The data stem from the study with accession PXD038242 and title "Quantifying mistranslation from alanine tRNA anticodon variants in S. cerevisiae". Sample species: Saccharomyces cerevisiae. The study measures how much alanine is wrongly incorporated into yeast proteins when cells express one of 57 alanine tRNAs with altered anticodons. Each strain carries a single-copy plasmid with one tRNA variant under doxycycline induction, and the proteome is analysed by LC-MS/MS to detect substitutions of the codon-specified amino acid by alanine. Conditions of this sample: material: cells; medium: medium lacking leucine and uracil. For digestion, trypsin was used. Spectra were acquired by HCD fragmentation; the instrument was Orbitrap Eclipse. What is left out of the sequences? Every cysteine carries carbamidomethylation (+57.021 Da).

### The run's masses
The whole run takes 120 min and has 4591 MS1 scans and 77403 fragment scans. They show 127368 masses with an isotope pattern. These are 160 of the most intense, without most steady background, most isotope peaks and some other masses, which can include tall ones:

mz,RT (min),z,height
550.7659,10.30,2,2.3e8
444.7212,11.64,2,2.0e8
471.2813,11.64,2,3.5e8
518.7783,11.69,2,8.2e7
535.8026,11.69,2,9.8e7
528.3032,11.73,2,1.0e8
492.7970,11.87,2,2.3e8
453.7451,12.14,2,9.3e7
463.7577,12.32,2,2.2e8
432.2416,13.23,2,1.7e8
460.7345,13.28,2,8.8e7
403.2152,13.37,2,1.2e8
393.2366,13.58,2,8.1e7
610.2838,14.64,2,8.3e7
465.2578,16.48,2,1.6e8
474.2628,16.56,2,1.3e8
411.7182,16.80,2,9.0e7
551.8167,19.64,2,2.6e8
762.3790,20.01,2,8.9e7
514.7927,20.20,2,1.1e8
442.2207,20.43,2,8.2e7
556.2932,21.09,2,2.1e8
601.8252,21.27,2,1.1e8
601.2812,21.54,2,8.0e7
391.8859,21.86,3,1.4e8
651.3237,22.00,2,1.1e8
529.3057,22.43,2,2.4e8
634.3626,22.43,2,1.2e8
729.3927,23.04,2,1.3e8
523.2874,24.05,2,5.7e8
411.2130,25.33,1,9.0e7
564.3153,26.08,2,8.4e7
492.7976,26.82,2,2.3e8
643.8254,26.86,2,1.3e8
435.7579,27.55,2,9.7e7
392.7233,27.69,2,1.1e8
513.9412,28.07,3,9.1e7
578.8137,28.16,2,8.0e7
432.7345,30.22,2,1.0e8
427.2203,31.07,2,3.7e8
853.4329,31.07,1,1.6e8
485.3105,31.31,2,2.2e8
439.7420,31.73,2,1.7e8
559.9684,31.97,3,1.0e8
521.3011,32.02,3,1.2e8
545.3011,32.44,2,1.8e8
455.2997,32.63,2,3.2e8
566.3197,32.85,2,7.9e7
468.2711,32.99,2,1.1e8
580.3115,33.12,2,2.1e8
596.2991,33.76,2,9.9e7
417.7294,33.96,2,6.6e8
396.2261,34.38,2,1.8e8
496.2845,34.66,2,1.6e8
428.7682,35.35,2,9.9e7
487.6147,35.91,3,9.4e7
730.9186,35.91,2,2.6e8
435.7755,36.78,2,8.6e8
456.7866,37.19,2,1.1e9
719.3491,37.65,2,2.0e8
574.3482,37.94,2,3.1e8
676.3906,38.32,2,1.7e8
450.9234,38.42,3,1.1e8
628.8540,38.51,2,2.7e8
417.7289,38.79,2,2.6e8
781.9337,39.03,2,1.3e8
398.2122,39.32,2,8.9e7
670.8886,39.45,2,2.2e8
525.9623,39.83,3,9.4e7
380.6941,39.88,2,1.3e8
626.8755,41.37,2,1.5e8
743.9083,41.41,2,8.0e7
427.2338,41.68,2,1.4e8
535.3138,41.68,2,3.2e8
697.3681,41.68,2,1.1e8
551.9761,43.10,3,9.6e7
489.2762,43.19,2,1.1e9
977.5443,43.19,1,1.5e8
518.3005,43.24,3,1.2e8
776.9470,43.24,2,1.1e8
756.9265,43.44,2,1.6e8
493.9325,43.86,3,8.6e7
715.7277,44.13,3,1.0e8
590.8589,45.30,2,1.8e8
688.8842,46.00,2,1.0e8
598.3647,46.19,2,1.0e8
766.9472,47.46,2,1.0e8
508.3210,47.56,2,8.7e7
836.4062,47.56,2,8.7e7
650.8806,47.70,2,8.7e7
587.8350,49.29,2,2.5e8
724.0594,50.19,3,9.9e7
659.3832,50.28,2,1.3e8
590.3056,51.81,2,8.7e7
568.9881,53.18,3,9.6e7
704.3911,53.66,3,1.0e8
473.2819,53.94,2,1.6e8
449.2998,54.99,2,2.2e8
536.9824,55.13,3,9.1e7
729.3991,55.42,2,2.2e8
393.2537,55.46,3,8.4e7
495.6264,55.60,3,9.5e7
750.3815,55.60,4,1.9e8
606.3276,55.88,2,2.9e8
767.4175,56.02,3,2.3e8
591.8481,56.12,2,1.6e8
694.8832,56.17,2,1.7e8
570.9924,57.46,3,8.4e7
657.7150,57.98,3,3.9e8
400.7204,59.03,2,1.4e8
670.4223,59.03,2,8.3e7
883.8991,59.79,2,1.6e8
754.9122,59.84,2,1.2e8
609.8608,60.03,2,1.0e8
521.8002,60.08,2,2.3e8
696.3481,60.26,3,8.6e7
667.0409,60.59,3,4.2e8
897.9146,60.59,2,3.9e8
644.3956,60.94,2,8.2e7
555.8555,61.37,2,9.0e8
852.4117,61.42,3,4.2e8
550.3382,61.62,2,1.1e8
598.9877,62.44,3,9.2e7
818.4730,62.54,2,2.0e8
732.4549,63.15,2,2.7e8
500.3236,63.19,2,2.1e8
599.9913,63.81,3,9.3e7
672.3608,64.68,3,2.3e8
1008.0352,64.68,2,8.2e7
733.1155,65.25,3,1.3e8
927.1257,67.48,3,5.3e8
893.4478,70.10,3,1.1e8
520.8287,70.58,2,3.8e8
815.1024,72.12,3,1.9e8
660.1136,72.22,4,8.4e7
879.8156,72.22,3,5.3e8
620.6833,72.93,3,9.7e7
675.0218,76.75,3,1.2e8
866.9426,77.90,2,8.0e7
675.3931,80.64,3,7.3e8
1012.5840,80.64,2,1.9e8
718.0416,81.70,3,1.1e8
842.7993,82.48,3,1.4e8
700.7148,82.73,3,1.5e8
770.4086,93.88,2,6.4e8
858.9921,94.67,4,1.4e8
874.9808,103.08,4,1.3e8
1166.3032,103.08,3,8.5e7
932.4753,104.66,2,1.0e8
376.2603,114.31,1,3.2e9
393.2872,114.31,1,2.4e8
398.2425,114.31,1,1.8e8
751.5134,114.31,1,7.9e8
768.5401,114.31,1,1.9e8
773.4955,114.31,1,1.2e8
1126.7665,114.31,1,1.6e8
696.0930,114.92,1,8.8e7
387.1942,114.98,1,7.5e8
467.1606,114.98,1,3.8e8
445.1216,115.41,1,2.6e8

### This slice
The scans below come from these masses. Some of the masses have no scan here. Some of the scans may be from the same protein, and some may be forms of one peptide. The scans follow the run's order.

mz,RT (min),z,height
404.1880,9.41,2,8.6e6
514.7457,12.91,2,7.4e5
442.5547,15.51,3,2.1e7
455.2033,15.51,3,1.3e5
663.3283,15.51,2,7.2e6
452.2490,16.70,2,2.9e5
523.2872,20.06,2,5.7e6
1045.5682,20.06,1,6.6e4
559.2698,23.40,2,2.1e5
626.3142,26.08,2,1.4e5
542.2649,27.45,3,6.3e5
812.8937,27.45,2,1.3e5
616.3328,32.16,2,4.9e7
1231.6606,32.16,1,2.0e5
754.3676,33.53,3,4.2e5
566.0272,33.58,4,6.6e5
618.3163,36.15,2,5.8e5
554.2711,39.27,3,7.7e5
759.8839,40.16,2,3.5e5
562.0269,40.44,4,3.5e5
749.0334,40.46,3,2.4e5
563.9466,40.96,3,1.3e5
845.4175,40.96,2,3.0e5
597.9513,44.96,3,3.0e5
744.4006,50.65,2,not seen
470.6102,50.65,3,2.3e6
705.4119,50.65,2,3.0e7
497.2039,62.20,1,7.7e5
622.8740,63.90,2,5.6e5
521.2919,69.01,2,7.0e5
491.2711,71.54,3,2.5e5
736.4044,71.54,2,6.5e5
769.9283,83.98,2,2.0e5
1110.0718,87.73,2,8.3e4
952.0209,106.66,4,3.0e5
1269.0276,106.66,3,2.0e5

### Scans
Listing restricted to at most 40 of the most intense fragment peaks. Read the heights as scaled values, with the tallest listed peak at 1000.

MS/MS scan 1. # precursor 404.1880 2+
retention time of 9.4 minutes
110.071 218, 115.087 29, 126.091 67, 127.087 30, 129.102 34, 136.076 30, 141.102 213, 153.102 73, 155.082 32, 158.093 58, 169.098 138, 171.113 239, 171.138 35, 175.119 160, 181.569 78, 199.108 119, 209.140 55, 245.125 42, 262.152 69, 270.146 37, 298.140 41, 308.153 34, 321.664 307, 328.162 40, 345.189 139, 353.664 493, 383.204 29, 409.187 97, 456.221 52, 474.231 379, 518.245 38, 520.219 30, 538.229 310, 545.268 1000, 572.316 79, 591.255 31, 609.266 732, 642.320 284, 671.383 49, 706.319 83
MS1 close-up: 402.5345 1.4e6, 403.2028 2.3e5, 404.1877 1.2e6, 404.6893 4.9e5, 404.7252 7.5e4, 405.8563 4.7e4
Annotation:
545.268 → y5-CH4SO
609.266 → y5
353.664 → y6++
474.231 → y4-CH4SO
538.229 → y4
321.664 → y6-CH4SO++
642.320 → y6-CH4SO
171.113 → a2
141.102 → int. PA-CO
175.119 → y1
345.189 → y3-CH4SO
169.098 → int. PA
199.108 → b2
409.187 → y3
706.319 → y6
262.152 → y2
158.093 → y1-NH3
245.125 → y2-NH3
298.140 → int. PAE
270.146 → b3
591.255 → y5-H2O
520.219 → y4-H2O
Leading candidate: TPAEM(ox)SR [0.99]

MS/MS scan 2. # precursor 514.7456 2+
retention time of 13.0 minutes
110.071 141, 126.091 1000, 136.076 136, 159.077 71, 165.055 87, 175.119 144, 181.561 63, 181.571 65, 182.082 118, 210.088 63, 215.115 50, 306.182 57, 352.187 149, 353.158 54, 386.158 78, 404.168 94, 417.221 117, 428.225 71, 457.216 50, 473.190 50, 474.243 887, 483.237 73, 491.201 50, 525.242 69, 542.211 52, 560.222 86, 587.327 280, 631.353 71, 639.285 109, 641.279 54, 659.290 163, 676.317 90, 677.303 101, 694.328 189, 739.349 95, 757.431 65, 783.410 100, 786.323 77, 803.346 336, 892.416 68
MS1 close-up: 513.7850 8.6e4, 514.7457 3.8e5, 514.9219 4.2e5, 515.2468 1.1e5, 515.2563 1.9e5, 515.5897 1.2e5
Annotation:
126.091 → K(ac)-NH3 immonium
659.290 → b6-H2O
352.187 → y2
110.071 → H immonium
136.076 → Y immonium
182.082 → y1
677.303 → b6
404.168 → b3
560.222 → b5-H2O
386.158 → b3-H2O
491.201 → b4
473.190 → b4-H2O
Leading candidate: EHHSSVK(ac)Y [0.99]

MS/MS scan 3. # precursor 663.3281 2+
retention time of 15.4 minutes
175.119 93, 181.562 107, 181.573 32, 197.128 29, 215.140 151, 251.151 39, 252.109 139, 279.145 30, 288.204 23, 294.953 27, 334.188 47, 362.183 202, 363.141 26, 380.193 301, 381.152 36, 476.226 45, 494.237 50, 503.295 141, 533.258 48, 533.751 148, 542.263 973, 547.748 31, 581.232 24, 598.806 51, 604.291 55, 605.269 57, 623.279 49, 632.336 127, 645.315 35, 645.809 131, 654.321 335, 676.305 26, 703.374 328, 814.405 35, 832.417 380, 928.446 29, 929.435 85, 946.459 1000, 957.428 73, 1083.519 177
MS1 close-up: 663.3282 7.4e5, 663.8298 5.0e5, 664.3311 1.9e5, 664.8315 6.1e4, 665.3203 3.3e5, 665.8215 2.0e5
Annotation:
946.459 → y8
542.263 → y9++
832.417 → y7
654.321 → precursor-H2O++
703.374 → y6
380.193 → b3
362.183 → b3-H2O
1083.519 → y9
215.140 → a2
533.751 → y9-NH3++
503.295 → y4
252.109 → int. HN
632.336 → y5
175.119 → y1
929.435 → y8-NH3
605.269 → b5-H2O
598.806 → y10++
494.237 → b4
623.279 → b5
533.258 → y9-H2O++
476.226 → b4-H2O
251.151 → int. IH
381.152 → int. HNE
814.405 → y7-H2O
928.446 → y8-H2O
363.141 → int. HNE-H2O
676.305 → b6-H2O
288.204 → y2
Leading candidate: EIHNEAESQLR [0.99]

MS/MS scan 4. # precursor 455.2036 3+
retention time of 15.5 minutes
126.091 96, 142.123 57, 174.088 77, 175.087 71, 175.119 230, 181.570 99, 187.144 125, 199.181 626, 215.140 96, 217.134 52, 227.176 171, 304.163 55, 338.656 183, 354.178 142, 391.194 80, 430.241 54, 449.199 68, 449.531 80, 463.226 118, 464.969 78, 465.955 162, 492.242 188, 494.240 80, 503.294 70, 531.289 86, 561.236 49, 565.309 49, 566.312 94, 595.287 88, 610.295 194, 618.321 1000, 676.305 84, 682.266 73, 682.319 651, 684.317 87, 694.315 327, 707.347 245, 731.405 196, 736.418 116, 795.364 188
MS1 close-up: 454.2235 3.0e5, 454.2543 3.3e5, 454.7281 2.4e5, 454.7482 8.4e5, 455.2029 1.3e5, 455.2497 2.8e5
Annotation:
175.119 → y1
215.140 → a2
494.240 → b4
449.531 → precursor-NH3+++
503.294 → y4
449.199 → precursor-H2O+++
561.236 → y9++
Leading candidate: EIHNEAESQLR + a calcium ion in place of two protons (+37.947 Da) (site open) [0.40] or something unlisted [0.60]

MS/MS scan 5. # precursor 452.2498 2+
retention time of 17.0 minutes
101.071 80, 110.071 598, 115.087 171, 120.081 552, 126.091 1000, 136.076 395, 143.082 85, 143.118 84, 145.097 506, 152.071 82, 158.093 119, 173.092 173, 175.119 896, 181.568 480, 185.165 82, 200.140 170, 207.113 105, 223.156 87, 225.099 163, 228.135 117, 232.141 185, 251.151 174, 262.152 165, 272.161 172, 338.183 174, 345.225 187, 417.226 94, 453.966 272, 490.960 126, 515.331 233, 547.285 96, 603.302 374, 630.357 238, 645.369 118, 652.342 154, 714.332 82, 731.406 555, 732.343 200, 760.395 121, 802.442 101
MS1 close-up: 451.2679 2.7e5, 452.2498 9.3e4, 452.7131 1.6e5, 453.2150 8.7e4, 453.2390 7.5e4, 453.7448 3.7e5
Annotation:
126.091 → K(ac)-NH3 immonium
175.119 → y1
731.406 → y6
145.097 → a2
630.357 → y5
515.331 → y4
345.225 → y3
232.141 → y2
173.092 → b2
158.093 → y1-NH3
802.442 → y7
143.118 → K(ac) immonium
Leading candidate: TATDK(ac)IGR [0.99]

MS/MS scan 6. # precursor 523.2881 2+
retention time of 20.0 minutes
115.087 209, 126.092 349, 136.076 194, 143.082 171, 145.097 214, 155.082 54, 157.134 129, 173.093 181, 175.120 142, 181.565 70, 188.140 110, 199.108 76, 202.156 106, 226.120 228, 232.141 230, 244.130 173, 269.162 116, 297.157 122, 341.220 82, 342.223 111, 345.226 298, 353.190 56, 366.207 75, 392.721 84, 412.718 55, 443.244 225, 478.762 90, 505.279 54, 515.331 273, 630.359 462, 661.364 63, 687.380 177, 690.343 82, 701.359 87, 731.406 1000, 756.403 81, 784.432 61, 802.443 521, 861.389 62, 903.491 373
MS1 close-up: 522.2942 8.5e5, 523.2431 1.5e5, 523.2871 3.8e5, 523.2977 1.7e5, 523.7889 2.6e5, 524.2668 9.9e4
Relative to scan 5, the neutral mass is about 142.08 Da heavier. Recurring here: scan 5's y1, y2, y3, y4, y5, y6 and y7.
Annotation:
731.406 → y6
802.443 → y7
630.359 → y5
903.491 → y8
126.092 → K(ac)-NH3 immonium
345.226 → y3
515.331 → y4
232.141 → y2
226.120 → b3-H2O
443.244 → y8-H2O++
145.097 → int. AT-CO
115.087 → a2
173.093 → int. AT
244.130 → b3
143.082 → b2
175.120 → y1
297.157 → b4-H2O
478.762 → y9-H2O++
392.721 → y7-H2O++
341.220 → int. K(ac)IG
366.207 → y6++
784.432 → y7-H2O
155.082 → int. AT-H2O
Leading candidate: AATATDK(ac)IGR [0.99]

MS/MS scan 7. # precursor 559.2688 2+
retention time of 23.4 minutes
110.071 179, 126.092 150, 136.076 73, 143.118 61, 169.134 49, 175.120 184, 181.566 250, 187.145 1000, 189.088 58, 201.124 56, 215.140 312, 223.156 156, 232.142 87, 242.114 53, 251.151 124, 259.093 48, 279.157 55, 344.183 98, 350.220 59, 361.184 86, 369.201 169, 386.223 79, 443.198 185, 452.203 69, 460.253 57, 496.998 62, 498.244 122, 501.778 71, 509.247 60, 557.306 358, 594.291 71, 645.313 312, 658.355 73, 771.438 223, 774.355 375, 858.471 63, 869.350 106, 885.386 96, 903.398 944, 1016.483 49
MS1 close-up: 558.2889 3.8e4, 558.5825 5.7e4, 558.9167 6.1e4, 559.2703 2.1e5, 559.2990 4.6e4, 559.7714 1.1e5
Annotation:
187.145 → a2
903.398 → y7
774.355 → y6
645.313 → y5
215.140 → b2
443.198 → y7-H2O++
175.120 → y1
110.071 → H immonium
369.201 → y3
498.244 → y4
344.183 → b3
885.386 → y7-H2O
232.142 → y2
452.203 → y7++
1016.483 → y8
259.093 → int. EE
Leading candidate: TLEEFEHGR [0.99]

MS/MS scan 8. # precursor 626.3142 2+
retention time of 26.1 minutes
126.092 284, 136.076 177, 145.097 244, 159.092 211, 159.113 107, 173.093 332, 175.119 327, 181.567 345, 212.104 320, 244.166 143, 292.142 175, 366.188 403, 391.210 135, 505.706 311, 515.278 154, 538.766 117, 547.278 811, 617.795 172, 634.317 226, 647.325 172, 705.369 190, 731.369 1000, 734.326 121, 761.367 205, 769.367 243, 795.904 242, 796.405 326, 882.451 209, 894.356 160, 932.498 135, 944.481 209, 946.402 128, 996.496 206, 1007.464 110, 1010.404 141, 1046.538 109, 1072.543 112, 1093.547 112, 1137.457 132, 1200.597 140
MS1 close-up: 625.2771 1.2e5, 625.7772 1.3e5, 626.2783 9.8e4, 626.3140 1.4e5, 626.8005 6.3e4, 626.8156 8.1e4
Annotation:
547.278 → y8++
175.119 → y1
126.092 → K(ac)-NH3 immonium
769.367 → y5
882.451 → y6
996.496 → y7
705.369 → y5-CH4SO
136.076 → Y immonium
617.795 → precursor-NH3++
515.278 → y8-CH4SO++
932.498 → y7-CH4SO
538.766 → y8-NH3++
1093.547 → y8
Leading candidate: ASPNLNM(ox)K(ac)YR [0.99]

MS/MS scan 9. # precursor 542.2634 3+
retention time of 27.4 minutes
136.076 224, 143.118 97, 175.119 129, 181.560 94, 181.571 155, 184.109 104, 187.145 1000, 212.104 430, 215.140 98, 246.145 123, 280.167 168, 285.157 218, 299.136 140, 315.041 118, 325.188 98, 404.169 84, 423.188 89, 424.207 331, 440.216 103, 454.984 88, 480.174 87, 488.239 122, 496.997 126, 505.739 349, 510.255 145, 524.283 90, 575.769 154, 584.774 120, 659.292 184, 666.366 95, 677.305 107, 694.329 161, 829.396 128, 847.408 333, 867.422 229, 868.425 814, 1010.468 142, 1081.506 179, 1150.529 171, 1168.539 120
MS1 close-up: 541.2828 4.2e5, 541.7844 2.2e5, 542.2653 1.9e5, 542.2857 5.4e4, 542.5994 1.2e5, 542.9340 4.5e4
Annotation:
505.739 → b8++
847.408 → b7
424.207 → b7++
136.076 → Y immonium
659.292 → b6-H2O
1081.506 → b9
1150.529 → b10-H2O
575.769 → b10-H2O++
1010.468 → b8
299.136 → int. SPN
829.396 → b7-H2O
246.145 → y2
584.774 → b10++
1168.539 → b10
677.305 → b6
440.216 → y4-NH3
325.188 → int. PNL
143.118 → K(ac) immonium
524.283 → y9++
404.169 → b3
Leading candidate: EHHSSVK(ac)YASPNLN [0.99]

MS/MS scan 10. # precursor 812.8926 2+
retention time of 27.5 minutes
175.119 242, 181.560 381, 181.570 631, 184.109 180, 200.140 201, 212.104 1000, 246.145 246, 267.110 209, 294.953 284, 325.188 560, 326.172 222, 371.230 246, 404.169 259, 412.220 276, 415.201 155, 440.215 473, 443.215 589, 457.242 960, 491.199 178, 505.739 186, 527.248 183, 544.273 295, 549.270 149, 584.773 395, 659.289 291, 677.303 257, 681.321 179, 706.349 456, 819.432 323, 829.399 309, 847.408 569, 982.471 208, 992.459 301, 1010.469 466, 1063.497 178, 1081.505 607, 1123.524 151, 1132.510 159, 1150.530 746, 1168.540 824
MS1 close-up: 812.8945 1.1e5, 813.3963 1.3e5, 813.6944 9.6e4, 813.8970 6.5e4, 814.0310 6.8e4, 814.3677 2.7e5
Same neutral mass as scan 9, at another charge and at about the same time. Shared peaks include scan 9's b6, b7, b8, b8++, b9, b10, b10++ and y2.
Annotation:
212.104 → int. PN
457.242 → y4
1168.540 → b10
1150.530 → b10-H2O
1081.505 → b9
847.408 → b7
325.188 → int. PNL
440.215 → y4-NH3
1010.469 → b8
584.773 → b10++
829.399 → b7-H2O
992.459 → b8-H2O
544.273 → y5
659.289 → b6-H2O
412.220 → int. SPNL
404.169 → b3
677.303 → b6
246.145 → y2
267.110 → b2
982.471 → a8
505.739 → b8++
527.248 → y5-NH3
184.109 → int. PN-CO
681.321 → b12-H2O++
491.199 → b4
1063.497 → b9-H2O
415.201 → b7-H2O++
Leading candidate: EHHSSVK(ac)YASPNLN [0.99]

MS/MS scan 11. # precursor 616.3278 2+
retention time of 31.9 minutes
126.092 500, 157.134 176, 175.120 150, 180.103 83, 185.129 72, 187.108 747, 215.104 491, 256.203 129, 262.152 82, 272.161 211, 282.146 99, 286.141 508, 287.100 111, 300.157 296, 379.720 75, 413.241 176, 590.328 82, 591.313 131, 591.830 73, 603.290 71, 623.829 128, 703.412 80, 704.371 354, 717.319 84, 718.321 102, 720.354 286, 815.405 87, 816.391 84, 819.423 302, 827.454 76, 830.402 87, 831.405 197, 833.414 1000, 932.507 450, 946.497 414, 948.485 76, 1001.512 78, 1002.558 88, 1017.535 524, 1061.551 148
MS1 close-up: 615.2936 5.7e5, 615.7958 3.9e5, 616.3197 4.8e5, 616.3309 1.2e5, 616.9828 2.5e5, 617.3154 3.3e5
Annotation:
126.092 → K(ac)-NH3 immonium
932.507 → y8
819.423 → y7
300.157 → b2
720.354 → y6
272.161 → a2
413.241 → b3
175.120 → y1
1061.551 → y9
591.313 → y5
282.146 → b2-H2O
Leading candidate: K(ac)ELVETSEVR [0.90]
Looks chimeric with: DVAIENNTLSR (2+), giving b2 215.104, y2 262.152, b3 286.141, y5 590.328, y6 704.371, y7 833.414, y8 946.497, y9 1017.535

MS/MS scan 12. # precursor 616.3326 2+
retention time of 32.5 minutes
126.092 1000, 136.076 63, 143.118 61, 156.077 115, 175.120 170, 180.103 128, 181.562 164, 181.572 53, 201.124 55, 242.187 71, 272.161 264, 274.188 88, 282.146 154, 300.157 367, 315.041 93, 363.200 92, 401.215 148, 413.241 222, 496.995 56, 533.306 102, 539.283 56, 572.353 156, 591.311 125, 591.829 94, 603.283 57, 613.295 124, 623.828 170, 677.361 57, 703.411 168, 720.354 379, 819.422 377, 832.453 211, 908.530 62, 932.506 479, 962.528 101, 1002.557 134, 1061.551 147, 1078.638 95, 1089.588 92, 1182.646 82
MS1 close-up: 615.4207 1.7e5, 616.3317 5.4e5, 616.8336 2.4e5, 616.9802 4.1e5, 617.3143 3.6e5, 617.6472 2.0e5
Same precursor as scan 11. The peaks in common include scan 11's b2, b3, y1, y5, y6, y7, y8 and y9.
Annotation:
126.092 → K(ac)-NH3 immonium
932.506 → y8
720.354 → y6
819.422 → y7
300.157 → b2
272.161 → a2
413.241 → b3
175.120 → y1
282.146 → b2-H2O
1061.551 → y9
591.311 → y5
274.188 → y2
143.118 → a1
Leading candidate: K(ac)ELVETSEVR [0.98]

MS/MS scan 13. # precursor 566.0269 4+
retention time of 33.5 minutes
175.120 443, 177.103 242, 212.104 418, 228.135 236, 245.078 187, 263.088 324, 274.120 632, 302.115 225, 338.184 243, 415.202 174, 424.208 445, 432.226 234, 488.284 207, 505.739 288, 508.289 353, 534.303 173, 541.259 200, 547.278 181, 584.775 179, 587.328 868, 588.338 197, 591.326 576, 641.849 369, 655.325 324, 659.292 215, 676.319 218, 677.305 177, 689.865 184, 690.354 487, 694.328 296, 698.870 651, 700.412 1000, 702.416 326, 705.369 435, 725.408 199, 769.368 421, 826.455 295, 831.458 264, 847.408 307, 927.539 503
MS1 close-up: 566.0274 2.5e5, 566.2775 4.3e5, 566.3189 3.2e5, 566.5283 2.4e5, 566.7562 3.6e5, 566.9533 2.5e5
Relative to scan 8, this peptide measures about 1009.46 Da heavier. The peaks in common include that scan's y1, y5 and y8++.
Annotation:
591.326 → y4-CH4SO
424.208 → b7++
175.120 → y1
705.369 → y5-CH4SO
769.368 → y5
508.289 → y3
655.325 → y4
847.408 → b7
505.739 → b8++
338.184 → y2
659.292 → b6-H2O
541.259 → b9++
547.278 → y8++
584.775 → b10++
677.305 → b6
415.202 → b7-H2O++
Leading candidate: EHHSSVK(ac)YASPNLNM(ox)K(ac)YR [0.90]

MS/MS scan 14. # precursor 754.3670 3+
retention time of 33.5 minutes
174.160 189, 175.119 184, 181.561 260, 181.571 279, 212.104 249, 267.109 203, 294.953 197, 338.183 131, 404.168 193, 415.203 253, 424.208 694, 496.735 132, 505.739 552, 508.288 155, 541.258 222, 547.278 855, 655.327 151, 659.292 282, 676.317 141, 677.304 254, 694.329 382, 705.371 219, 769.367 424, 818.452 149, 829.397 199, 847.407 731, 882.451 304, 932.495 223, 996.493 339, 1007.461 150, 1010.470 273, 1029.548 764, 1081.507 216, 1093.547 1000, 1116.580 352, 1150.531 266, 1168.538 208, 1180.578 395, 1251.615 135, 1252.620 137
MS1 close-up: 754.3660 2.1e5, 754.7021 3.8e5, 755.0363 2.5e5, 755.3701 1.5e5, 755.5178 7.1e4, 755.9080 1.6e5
Same neutral mass as scan 13, at another charge and at about the same time. The peaks in common include scan 13's b8++, b9++, y1, y2, y3, y4, y5 and y8++.
Annotation:
1093.547 → y8
547.278 → y8++
1029.548 → y8-CH4SO
847.407 → b7
424.208 → b7++
505.739 → b8++
769.367 → y5
1180.578 → y9
1116.580 → y9-CH4SO
996.493 → y7
882.451 → y6
659.292 → b6-H2O
1010.470 → b8
1150.531 → b10-H2O
677.304 → b6
415.203 → b7-H2O++
212.104 → int. PN
932.495 → y7-CH4SO
541.258 → b9++
705.371 → y5-CH4SO
1081.507 → b9
1168.538 → b10
267.109 → b2
829.397 → b7-H2O
404.168 → b3
175.119 → y1
508.288 → y3
655.327 → y4
818.452 → y6-CH4SO
1252.620 → y10 M+1
1251.615 → y10
496.735 → b8-H2O++
338.183 → y2
Leading candidate: EHHSSVK(ac)YASPNLNM(ox)K(ac)YR [0.90]

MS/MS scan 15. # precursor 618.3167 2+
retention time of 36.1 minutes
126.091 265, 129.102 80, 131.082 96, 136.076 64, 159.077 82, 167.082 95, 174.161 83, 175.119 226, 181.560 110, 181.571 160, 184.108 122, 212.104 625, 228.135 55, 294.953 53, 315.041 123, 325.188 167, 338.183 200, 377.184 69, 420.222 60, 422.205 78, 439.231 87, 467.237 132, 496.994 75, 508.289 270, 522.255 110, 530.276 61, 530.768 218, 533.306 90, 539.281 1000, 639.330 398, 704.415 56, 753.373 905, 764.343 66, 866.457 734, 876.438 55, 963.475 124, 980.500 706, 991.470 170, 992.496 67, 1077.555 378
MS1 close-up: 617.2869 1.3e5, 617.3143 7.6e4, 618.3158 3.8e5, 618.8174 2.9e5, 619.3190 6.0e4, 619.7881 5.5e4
Against scan 8, the neutral mass is about 16.00 Da lighter. Recurring here: scan 8's y1. Moved by the same mass, divided by the ion's charge: scan 8's y5 to 753.373, y6 to 866.457, y7 to 980.500, y8 to 1077.555, y8++ to 539.281.
Annotation:
539.281 → y8++
753.373 → y5
866.457 → y6
980.500 → y7
212.104 → int. PN
639.330 → y4
1077.555 → y8
508.289 → y3
126.091 → K(ac)-NH3 immonium
175.119 → y1
530.768 → y8-NH3++
338.183 → y2
325.188 → int. PNL
963.475 → y7-NH3
184.108 → int. PN-CO
522.255 → b9-H2O++
131.082 → a2
439.231 → int. PNLN
159.077 → b2
136.076 → Y immonium
228.135 → a3
Leading candidate: ASPNLNMK(ac)YR [0.99]

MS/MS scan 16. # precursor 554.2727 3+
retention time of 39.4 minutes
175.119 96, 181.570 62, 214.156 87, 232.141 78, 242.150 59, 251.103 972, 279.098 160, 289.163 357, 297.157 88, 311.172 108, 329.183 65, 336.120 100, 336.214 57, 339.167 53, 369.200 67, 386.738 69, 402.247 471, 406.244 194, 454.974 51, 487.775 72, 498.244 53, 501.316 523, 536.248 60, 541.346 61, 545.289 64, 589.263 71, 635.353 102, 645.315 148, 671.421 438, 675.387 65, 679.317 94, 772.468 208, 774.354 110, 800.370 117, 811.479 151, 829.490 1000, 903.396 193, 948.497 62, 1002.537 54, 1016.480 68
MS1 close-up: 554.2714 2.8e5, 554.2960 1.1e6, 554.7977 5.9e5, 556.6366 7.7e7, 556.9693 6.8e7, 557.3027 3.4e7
Against scan 7, the neutral mass is about 543.27 Da heavier. Recurring here: that scan's y1, y2, y3, y4, y6 and y7.
Annotation:
903.396 → y7
774.354 → y6
175.119 → y1
214.156 → a2
232.141 → y2
369.200 → y3
242.150 → b2
498.244 → y4
Leading candidate: K(ac)ATSNTLEEFEHGR [0.90]

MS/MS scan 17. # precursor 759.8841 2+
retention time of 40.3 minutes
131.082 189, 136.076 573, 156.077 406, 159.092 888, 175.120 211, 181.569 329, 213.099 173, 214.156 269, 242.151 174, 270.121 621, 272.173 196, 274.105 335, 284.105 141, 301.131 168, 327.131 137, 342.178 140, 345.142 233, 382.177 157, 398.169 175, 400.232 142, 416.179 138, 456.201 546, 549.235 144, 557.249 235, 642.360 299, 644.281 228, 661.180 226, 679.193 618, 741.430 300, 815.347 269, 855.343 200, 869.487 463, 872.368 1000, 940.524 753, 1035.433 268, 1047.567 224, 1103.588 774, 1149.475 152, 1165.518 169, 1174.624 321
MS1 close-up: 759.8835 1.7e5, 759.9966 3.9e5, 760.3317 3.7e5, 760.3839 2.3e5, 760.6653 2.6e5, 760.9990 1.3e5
Annotation:
1103.588 → y9
940.524 → y8
136.076 → Y immonium
869.487 → y7
274.105 → b3
1174.624 → y10
741.430 → y6
642.360 → y5
214.156 → int. IQ-CO
345.142 → b4
175.120 → y1
272.173 → y2
131.082 → a2
398.169 → b5-H2O
242.151 → int. IQ
400.232 → y3
416.179 → b5
327.131 → b4-H2O
Leading candidate: SADAAYAQVEIQPR [0.99]

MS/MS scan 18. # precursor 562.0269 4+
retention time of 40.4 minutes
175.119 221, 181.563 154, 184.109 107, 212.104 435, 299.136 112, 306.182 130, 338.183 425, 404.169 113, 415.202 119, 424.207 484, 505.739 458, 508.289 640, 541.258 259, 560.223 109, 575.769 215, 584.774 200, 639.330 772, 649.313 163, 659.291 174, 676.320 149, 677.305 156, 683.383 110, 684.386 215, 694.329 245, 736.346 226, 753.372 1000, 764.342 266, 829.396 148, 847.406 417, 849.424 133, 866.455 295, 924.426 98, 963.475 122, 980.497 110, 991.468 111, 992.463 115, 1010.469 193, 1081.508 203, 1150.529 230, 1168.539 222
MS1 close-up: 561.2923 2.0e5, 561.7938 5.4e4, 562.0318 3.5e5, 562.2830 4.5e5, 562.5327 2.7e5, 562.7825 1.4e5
Against scan 13, this peptide measures about 16.00 Da lighter. Shared peaks include scan 13's b7, b7++, b8++, b9++, b10++, y1, y2 and y3. Shifted by that mass: scan 13's y4 to 639.330, y5 to 753.372.
Annotation:
753.372 → y5
639.330 → y4
508.289 → y3
424.207 → b7++
505.739 → b8++
212.104 → int. PN
338.183 → y2
847.406 → b7
866.455 → y6
541.258 → b9++
1150.529 → b10-H2O
736.346 → y5-NH3
1168.539 → b10
175.119 → y1
575.769 → b10-H2O++
1081.508 → b9
584.774 → b10++
1010.469 → b8
659.291 → b6-H2O
677.305 → b6
829.396 → b7-H2O
849.424 → y6-NH3
963.475 → y7-NH3
415.202 → b7-H2O++
992.463 → b8-H2O
404.169 → b3
299.136 → int. SPN
980.497 → y7
560.223 → b5-H2O
184.109 → int. PN-CO
Leading candidate: EHHSSVK(ac)YASPNLNMK(ac)YR [0.90]

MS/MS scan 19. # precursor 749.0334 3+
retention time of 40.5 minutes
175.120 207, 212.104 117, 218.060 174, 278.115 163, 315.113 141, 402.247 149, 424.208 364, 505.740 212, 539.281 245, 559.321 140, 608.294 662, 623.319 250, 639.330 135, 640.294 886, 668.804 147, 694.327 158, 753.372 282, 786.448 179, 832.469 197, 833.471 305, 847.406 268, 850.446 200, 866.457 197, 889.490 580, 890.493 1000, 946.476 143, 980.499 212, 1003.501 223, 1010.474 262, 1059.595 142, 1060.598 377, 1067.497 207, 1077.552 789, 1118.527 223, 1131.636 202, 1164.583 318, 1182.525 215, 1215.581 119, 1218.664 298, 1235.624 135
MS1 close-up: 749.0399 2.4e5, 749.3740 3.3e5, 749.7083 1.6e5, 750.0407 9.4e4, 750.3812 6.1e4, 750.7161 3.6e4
The same neutral mass as scan 18, at another charge and at about the same time. Recurring here: scan 18's b7++, b8, b8++, y1, y4, y5, y6 and y7.
Annotation:
1077.552 → y8
424.208 → b7++
1164.583 → y9
753.372 → y5
847.406 → b7
1010.474 → b8
539.281 → y8++
980.499 → y7
505.740 → b8++
175.120 → y1
866.457 → y6
639.330 → y4
1235.624 → y10
Leading candidate: EHHSSVK(ac)YASPNLNMK(ac)YR [0.90]

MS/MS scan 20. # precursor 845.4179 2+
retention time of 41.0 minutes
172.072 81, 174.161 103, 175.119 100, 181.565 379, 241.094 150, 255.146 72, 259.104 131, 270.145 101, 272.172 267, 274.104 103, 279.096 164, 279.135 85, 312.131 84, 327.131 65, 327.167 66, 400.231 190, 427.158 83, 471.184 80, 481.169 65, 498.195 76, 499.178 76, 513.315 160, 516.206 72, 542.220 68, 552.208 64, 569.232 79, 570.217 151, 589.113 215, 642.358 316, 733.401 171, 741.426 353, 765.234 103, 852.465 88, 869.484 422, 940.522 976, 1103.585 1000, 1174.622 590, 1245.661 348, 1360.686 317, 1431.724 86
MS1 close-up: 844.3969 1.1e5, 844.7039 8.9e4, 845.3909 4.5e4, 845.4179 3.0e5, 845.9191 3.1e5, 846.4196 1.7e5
Relative to scan 17, this peptide measures about 171.07 Da heavier. Recurring here: that scan's y2, y3, y5, y6, y7, y8, y9 and y10. Shifted by that mass: scan 17's b4 to 516.206 (b6 here).
Annotation:
1103.585 → y9
940.522 → y8
1174.622 → y10
869.484 → y7
741.426 → y6
1245.661 → y11
1360.686 → y12
642.358 → y5
272.172 → y2
400.231 → y3
513.315 → y4
570.217 → b7-NH3
241.094 → b3-H2O
259.104 → b3
274.104 → int. SAD
175.119 → y1
852.465 → y7-NH3
1431.724 → y13
312.131 → b4-H2O
427.158 → b5-H2O
172.072 → b2
569.232 → b7-H2O
499.178 → b6-NH3
498.195 → b6-H2O
516.206 → b6
255.146 → y2-NH3
Leading candidate: GNSADAAYAQVEIQPR [0.99]

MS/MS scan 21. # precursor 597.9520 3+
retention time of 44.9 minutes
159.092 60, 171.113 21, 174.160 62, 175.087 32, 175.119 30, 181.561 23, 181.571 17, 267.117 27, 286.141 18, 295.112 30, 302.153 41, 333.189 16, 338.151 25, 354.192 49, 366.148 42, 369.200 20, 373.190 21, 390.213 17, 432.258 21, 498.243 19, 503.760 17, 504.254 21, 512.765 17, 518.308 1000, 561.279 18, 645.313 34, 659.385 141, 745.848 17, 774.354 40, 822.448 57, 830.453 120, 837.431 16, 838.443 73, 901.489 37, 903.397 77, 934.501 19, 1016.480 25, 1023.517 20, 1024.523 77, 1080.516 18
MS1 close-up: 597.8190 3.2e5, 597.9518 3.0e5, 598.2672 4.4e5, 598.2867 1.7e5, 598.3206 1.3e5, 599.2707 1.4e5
Against scan 16, the neutral mass is about 131.04 Da heavier. The peaks in common include that scan's y1, y3, y4, y6 and y7. Moved by the same mass: scan 16's b2 to 373.190 (b3 here).
Annotation:
903.397 → y7
302.153 → b2
774.354 → y6
645.313 → y5
175.119 → y1
1016.480 → y8
373.190 → b3
369.200 → y3
498.243 → y4
745.848 → y13++
Leading candidate: MK(ac)ATSNTLEEFEHGR [0.90]

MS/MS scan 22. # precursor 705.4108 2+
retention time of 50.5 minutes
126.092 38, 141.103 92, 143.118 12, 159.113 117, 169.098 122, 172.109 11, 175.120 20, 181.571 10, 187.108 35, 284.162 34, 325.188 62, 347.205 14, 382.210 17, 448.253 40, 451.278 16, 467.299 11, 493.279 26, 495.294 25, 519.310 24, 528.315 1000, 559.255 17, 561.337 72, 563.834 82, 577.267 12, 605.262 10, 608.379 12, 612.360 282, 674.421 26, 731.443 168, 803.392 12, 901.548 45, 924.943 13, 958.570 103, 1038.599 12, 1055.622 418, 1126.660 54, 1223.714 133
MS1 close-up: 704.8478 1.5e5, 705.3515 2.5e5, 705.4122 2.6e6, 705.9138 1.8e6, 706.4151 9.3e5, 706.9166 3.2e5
Annotation:
528.315 → y10++
1055.622 → y10
612.360 → y12++
731.443 → y7
1223.714 → y12
169.098 → b2-H2O
159.113 → a2
958.570 → y9
563.834 → y11++
561.337 → y5
325.188 → int. PGK(ac)
1126.660 → y11
901.548 → y8
448.253 → y4
126.092 → K(ac)-NH3 immonium
187.108 → b2
284.162 → b3
493.279 → int. PAPGK(ac)
674.421 → y6
495.294 → int. PGK(ac)GI
519.310 → y10-H2O++
175.120 → y1
382.210 → int. PGK(ac)G
451.278 → y8++
347.205 → y3
143.118 → K(ac) immonium
608.379 → int. PGK(ac)GIL
1038.599 → y10-NH3
Leading candidate: SVPAPGK(ac)GILTTAR [0.99]

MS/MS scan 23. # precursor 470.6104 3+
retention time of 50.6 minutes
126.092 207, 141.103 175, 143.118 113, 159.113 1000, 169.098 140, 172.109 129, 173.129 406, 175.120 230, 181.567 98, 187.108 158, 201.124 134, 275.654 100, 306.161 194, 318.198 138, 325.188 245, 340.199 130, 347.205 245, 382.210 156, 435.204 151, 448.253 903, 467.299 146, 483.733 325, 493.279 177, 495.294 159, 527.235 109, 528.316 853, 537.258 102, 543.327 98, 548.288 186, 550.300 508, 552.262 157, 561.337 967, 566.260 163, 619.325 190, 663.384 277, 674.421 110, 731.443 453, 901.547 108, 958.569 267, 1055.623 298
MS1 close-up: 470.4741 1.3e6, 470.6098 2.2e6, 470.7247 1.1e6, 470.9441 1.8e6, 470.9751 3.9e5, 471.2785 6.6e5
Same neutral mass as scan 22, in a different charge state and at about the same time. Shared peaks include scan 22's y4, y5, y6, y7, y8, y9, y10 and y10++.
Annotation:
159.113 → a2
561.337 → y5
448.253 → y4
528.316 → y10++
550.300 → int. PAPGK(ac)G
731.443 → y7
1055.623 → y10
958.569 → y9
347.205 → y3
325.188 → int. PGK(ac)
175.120 → y1
126.092 → K(ac)-NH3 immonium
493.279 → int. PAPGK(ac)
495.294 → int. PGK(ac)GI
187.108 → b2
382.210 → int. PGK(ac)G
169.098 → b2-H2O
143.118 → K(ac) immonium
674.421 → y6
901.547 → y8
543.327 → y5-H2O
Leading candidate: SVPAPGK(ac)GILTTAR [0.99]

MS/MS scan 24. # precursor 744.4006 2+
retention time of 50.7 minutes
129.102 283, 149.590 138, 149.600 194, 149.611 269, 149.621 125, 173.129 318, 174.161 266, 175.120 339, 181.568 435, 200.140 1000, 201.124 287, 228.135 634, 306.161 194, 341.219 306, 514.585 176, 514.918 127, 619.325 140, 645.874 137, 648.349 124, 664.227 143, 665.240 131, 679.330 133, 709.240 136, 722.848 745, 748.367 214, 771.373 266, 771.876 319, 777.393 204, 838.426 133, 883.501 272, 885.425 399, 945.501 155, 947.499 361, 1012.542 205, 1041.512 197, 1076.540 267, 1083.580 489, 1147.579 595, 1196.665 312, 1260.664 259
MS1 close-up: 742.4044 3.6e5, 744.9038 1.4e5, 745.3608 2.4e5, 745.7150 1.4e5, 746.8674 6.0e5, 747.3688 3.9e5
Annotation:
200.140 → a2
228.135 → b2
1147.579 → y10
1083.580 → y10-CH4SO
947.499 → y8
175.120 → y1
1196.665 → y11-CH4SO
341.219 → b3
883.501 → y8-CH4SO
1076.540 → y9
1260.664 → y11
1012.542 → y9-CH4SO
777.393 → y6
648.349 → y5
Leading candidate: NIIAEGIEK(ac)M(ox)GVR [0.99]

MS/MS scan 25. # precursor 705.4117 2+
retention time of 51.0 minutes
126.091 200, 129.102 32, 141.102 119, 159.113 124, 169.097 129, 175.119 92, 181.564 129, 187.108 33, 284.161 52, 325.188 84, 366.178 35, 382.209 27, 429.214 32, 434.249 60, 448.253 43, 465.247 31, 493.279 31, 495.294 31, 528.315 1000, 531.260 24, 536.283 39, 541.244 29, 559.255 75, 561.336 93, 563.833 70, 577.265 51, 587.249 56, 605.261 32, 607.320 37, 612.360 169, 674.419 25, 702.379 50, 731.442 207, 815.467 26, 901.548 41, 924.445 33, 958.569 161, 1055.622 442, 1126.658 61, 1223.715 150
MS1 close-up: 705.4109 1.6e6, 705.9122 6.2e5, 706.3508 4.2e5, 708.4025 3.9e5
The same neutral mass as scan 23, in a different charge state and at about the same time. The peaks in common include scan 23's y4, y5, y6, y7, y8, y9, y10 and y10++.
Annotation:
528.315 → y10++
1055.622 → y10
731.442 → y7
126.091 → K(ac)-NH3 immonium
612.360 → y12++
958.569 → y9
1223.715 → y12
169.097 → b2-H2O
159.113 → a2
561.336 → y5
175.119 → y1
325.188 → int. PGK(ac)
563.833 → y11++
1126.658 → y11
284.161 → b3
448.253 → y4
901.548 → y8
187.108 → b2
495.294 → int. PGK(ac)GI
493.279 → int. PAPGK(ac)
382.209 → int. PGK(ac)G
674.419 → y6
Leading candidate: SVPAPGK(ac)GILTTAR [0.99]

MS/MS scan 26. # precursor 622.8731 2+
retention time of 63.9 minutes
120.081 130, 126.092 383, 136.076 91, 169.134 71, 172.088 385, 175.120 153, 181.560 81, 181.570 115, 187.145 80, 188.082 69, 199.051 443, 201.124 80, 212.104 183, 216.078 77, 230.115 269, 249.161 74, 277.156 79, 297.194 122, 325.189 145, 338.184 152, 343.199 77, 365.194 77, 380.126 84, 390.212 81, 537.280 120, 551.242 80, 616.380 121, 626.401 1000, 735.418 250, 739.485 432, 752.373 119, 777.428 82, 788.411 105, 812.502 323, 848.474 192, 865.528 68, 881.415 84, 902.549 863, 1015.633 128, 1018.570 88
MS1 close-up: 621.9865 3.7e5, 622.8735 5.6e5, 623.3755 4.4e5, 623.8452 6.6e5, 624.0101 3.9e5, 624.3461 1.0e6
Annotation:
626.401 → y5
902.549 → y7
739.485 → y6
126.092 → K(ac)-NH3 immonium
230.115 → b3
212.104 → b3-H2O
175.120 → y1
325.189 → b4-H2O
1015.633 → y8
136.076 → Y immonium
277.156 → int. LY
343.199 → b4
249.161 → int. LY-CO
Leading candidate: GATLYIPK(ac)ALR [0.99]

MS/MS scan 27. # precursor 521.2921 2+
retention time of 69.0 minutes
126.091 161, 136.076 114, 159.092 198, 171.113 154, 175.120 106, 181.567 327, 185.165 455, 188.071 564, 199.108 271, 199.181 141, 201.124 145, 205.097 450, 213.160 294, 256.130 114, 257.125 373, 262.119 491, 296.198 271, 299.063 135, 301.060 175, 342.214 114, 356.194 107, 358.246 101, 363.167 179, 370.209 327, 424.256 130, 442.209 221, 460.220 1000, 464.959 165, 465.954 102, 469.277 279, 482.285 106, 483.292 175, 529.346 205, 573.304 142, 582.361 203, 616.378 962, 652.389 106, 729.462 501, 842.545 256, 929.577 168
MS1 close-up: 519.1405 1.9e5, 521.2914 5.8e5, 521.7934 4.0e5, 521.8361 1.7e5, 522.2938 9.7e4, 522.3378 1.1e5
Annotation:
460.220 → y4
262.119 → y2
185.165 → a2
205.097 → y1
257.125 → int. AGQ
370.209 → int. AGQI
213.160 → b2
469.277 → b5
442.209 → y4-H2O
582.361 → b6
159.092 → W immonium
363.167 → y3
573.304 → y5
256.130 → int. PTG
356.194 → int. VAGQ
Leading candidate: LVAGQIPTGW [0.99]

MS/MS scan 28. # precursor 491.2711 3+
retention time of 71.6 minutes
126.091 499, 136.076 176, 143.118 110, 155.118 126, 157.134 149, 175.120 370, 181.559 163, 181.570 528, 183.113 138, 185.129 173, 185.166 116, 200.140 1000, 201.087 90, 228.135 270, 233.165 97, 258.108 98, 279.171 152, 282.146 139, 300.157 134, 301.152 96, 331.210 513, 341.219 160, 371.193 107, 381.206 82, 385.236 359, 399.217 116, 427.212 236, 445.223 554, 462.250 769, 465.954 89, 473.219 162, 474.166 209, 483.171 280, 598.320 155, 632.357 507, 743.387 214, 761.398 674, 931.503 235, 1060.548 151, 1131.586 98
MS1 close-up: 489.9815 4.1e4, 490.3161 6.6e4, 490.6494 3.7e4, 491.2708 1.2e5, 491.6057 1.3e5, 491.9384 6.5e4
Against scan 24, this peptide measures about 16.00 Da lighter. The peaks in common include that scan's b2, b3 and y1. Shifted by that mass: that scan's y5 to 632.357, y6 to 761.398, y8 to 931.503, y9 to 1060.548, y10 to 1131.586.
Annotation:
200.140 → a2
462.250 → y4
761.398 → y6
445.223 → y4-NH3
331.210 → y3
632.357 → y5
126.091 → K(ac)-NH3 immonium
175.120 → y1
228.135 → b2
931.503 → y8
743.387 → y6-H2O
185.129 → int. IA
341.219 → b3
598.320 → b6
1060.548 → y9
157.134 → int. IA-CO
282.146 → int. EK(ac)-H2O
300.157 → int. EK(ac)
143.118 → K(ac) immonium
371.193 → int. IAEG
258.108 → int. AEG
1131.586 → y10
201.087 → int. AE
381.206 → y6++
Leading candidate: NIIAEGIEK(ac)MGVR [0.99]

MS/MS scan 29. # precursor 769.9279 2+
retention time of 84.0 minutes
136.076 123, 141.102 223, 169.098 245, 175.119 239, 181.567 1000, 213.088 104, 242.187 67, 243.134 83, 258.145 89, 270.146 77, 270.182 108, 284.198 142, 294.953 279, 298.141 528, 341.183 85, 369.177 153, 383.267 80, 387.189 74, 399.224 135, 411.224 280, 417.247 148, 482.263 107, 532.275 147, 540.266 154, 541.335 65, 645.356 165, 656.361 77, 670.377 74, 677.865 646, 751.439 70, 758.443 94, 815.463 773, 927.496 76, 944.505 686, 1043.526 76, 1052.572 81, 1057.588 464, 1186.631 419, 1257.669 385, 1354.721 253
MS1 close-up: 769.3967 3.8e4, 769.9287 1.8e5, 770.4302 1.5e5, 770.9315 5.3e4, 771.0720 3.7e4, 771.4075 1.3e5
Annotation:
815.463 → y7
944.505 → y8
677.865 → y12++
298.141 → int. PAE
1057.588 → y9
1186.631 → y10
1257.669 → y11
411.224 → int. PAEL
1354.721 → y12
169.098 → int. AP
175.119 → y1
141.102 → int. AP-CO
645.356 → y5
540.266 → int. PAELE
369.177 → int. APAE
417.247 → y3
532.275 → y4
284.198 → int. GLL
399.224 → int. GLLD
482.263 → b5
758.443 → y6
243.134 → int. EL
Leading candidate: IAPAELEGLLDLER [0.99]

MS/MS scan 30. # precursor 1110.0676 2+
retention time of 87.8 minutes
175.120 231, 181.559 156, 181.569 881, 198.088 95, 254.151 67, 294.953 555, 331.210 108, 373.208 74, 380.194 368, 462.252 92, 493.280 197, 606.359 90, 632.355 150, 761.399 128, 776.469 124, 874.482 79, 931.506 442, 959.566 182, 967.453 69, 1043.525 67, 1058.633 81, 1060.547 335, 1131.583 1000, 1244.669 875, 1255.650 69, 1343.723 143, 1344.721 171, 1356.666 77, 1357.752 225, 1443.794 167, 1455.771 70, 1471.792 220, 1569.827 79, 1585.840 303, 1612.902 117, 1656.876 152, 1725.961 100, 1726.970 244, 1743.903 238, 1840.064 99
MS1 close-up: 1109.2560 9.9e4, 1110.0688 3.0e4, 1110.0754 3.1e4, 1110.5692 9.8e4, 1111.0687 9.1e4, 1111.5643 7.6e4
Compared with scan 28, the neutral mass is about 747.33 Da heavier. The peaks in common include scan 28's y1, y3, y4, y5, y6, y8, y9 and y10.
Annotation:
1131.583 → y10
1244.669 → y11
931.506 → y8
1060.547 → y9
1585.840 → y14
1743.903 → y16
175.120 → y1
1357.752 → y12
1471.792 → y13
1656.876 → y15
632.355 → y5
761.399 → y6
331.210 → y3
198.088 → b3-H2O
462.252 → y4
874.482 → y7
1043.525 → y9-NH3
Leading candidate: GTGLM(ox)SANNIIAEGIEK(ac)MGVR [0.99]

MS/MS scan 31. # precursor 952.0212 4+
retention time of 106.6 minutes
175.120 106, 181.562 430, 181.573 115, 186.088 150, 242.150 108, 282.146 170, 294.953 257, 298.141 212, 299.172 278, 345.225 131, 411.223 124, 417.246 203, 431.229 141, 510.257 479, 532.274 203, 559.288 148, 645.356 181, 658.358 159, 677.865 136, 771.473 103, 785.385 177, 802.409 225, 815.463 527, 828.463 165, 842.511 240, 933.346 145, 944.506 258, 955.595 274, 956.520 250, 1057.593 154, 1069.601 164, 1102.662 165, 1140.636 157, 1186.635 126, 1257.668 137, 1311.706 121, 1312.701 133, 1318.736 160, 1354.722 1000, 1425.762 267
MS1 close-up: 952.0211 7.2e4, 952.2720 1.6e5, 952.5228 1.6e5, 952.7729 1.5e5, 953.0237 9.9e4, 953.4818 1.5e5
Annotation:
1354.722 → y12
815.463 → y7
299.172 → b3
1425.762 → y13
944.506 → y8
802.409 → b7
298.141 → int. PAE
532.274 → y4
417.246 → y3
645.356 → y5
785.385 → b7-NH3
282.146 → b3-NH3
828.463 → int. PYK(ac)QVK(ac)
658.358 → int. PYK(ac)QV
1057.593 → y9
186.088 → b2
559.288 → int. PYK(ac)Q
431.229 → int. K(ac)PY
1257.668 → y11
677.865 → y12++
1312.701 → b11 M+1
1186.635 → y10
411.223 → int. PAEL
1311.706 → b11
242.150 → int. IQ
175.120 → y1
Leading candidate: ANIQLDFPELK(ac)PYK(ac)QVK(ac)QIAPAELEGLLDLER [0.35] or something unlisted [0.65]

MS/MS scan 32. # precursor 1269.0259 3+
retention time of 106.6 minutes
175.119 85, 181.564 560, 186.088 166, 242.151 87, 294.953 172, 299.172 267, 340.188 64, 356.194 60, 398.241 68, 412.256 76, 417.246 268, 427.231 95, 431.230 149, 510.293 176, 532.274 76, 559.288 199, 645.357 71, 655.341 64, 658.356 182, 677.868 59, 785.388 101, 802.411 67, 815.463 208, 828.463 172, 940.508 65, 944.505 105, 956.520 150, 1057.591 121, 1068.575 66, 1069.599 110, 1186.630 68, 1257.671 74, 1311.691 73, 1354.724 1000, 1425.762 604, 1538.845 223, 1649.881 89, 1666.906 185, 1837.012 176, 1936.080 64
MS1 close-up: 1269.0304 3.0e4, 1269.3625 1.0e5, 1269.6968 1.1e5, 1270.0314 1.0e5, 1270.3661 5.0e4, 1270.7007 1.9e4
Compared with scan 29, the neutral mass is about 2266.21 Da heavier. Recurring here: that scan's y5, y7, y8, y9, y10, y11, y12 and y12++.
Annotation:
1354.724 → y12
1425.762 → y13
417.246 → y3
299.172 → b3
1538.845 → y14
815.463 → y7
559.288 → int. PYK(ac)Q
1666.906 → y15
658.356 → int. PYK(ac)QV
1837.012 → y16
510.293 → int. PELK(ac)
828.463 → int. PYK(ac)QVK(ac)
186.088 → b2
431.230 → int. K(ac)PY
1057.591 → y9
944.505 → y8
785.388 → b7-NH3
427.231 → b4
1649.881 → y15-NH3
242.151 → int. IQ
175.119 → y1
532.274 → y4
412.256 → int. K(ac)QI
1257.671 → y11
1311.691 → b11
645.357 → y5
398.241 → int. K(ac)QV
1186.630 → y10
802.411 → b7
340.188 → int. PEL
655.341 → b6
1936.080 → y17
356.194 → int. NIQ
677.868 → y12++
Leading candidate: ANIQLDFPELK(ac)PYK(ac)QVK(ac)QIAPAELEGLLDLER [0.85] or something unlisted [0.15]

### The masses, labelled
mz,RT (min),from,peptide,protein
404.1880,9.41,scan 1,TPAEM(ox)SR,FAS2
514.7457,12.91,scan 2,EHHSSVK(ac)Y,FAS2
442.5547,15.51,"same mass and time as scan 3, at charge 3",EIHNEAESQLR,FAS2
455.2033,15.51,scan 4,EIHNEAESQLR with a calcium ion in place of two protons (+37.947 Da) (unlocalised) (only a guess),"FAS2, if the peptide is right"
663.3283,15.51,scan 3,EIHNEAESQLR,FAS2
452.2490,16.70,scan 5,TATDK(ac)IGR,FAS2
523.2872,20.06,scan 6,AATATDK(ac)IGR,FAS2
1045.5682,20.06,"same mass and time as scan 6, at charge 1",AATATDK(ac)IGR,FAS2
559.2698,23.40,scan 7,TLEEFEHGR,FAS2
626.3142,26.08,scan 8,ASPNLNM(ox)K(ac)YR,FAS2
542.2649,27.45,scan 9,EHHSSVK(ac)YASPNLN,FAS2
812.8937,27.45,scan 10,EHHSSVK(ac)YASPNLN,FAS2
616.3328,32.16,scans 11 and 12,K(ac)ELVETSEVR,FAS2
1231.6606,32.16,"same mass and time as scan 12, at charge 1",K(ac)ELVETSEVR,FAS2
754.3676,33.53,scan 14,EHHSSVK(ac)YASPNLNM(ox)K(ac)YR,FAS2
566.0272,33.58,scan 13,EHHSSVK(ac)YASPNLNM(ox)K(ac)YR,FAS2
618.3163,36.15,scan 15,ASPNLNMK(ac)YR,FAS2
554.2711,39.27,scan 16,K(ac)ATSNTLEEFEHGR,FAS2
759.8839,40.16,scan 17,SADAAYAQVEIQPR,FAS2
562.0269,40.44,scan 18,EHHSSVK(ac)YASPNLNMK(ac)YR,FAS2
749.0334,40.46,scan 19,EHHSSVK(ac)YASPNLNMK(ac)YR,FAS2
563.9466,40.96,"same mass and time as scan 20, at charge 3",GNSADAAYAQVEIQPR,FAS2
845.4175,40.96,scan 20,GNSADAAYAQVEIQPR,FAS2
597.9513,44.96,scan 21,MK(ac)ATSNTLEEFEHGR,FAS2
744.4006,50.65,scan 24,NIIAEGIEK(ac)M(ox)GVR,FAS2
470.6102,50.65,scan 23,SVPAPGK(ac)GILTTAR,FAS2
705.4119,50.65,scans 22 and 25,SVPAPGK(ac)GILTTAR,FAS2
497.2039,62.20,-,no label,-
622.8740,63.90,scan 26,GATLYIPK(ac)ALR,FAS2
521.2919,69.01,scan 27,LVAGQIPTGW,FAS2
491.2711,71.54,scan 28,NIIAEGIEK(ac)MGVR,FAS2
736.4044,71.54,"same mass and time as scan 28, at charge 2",NIIAEGIEK(ac)MGVR,FAS2
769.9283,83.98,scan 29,IAPAELEGLLDLER,FAS2
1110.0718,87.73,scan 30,GTGLM(ox)SANNIIAEGIEK(ac)MGVR,FAS2
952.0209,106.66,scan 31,ANIQLDFPELK(ac)PYK(ac)QVK(ac)QIAPAELEGLLDLER (only a guess),"FAS2, if the peptide is right"
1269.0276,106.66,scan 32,ANIQLDFPELK(ac)PYK(ac)QVK(ac)QIAPAELEGLLDLER,FAS2

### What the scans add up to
- Scans 1, 2, 3, 5, 6, 7, 8, 9, 10, 11, 12, 13, 14, 15, 16, 17, 18, 19, 20, 21, 22, 23, 24, 25, 26, 27, 28, 29, 30 and 32: 21 peptides of Fatty acid synthase subunit alpha (FAS2, P19097). These scans cover residues 874-894, 945-954, 970-1017, 1170-1180, 1184-1193, 1346-1367, 1407-1448 and 1492-1502 of its 1887 residues. Scans 4 and 31 may belong here too.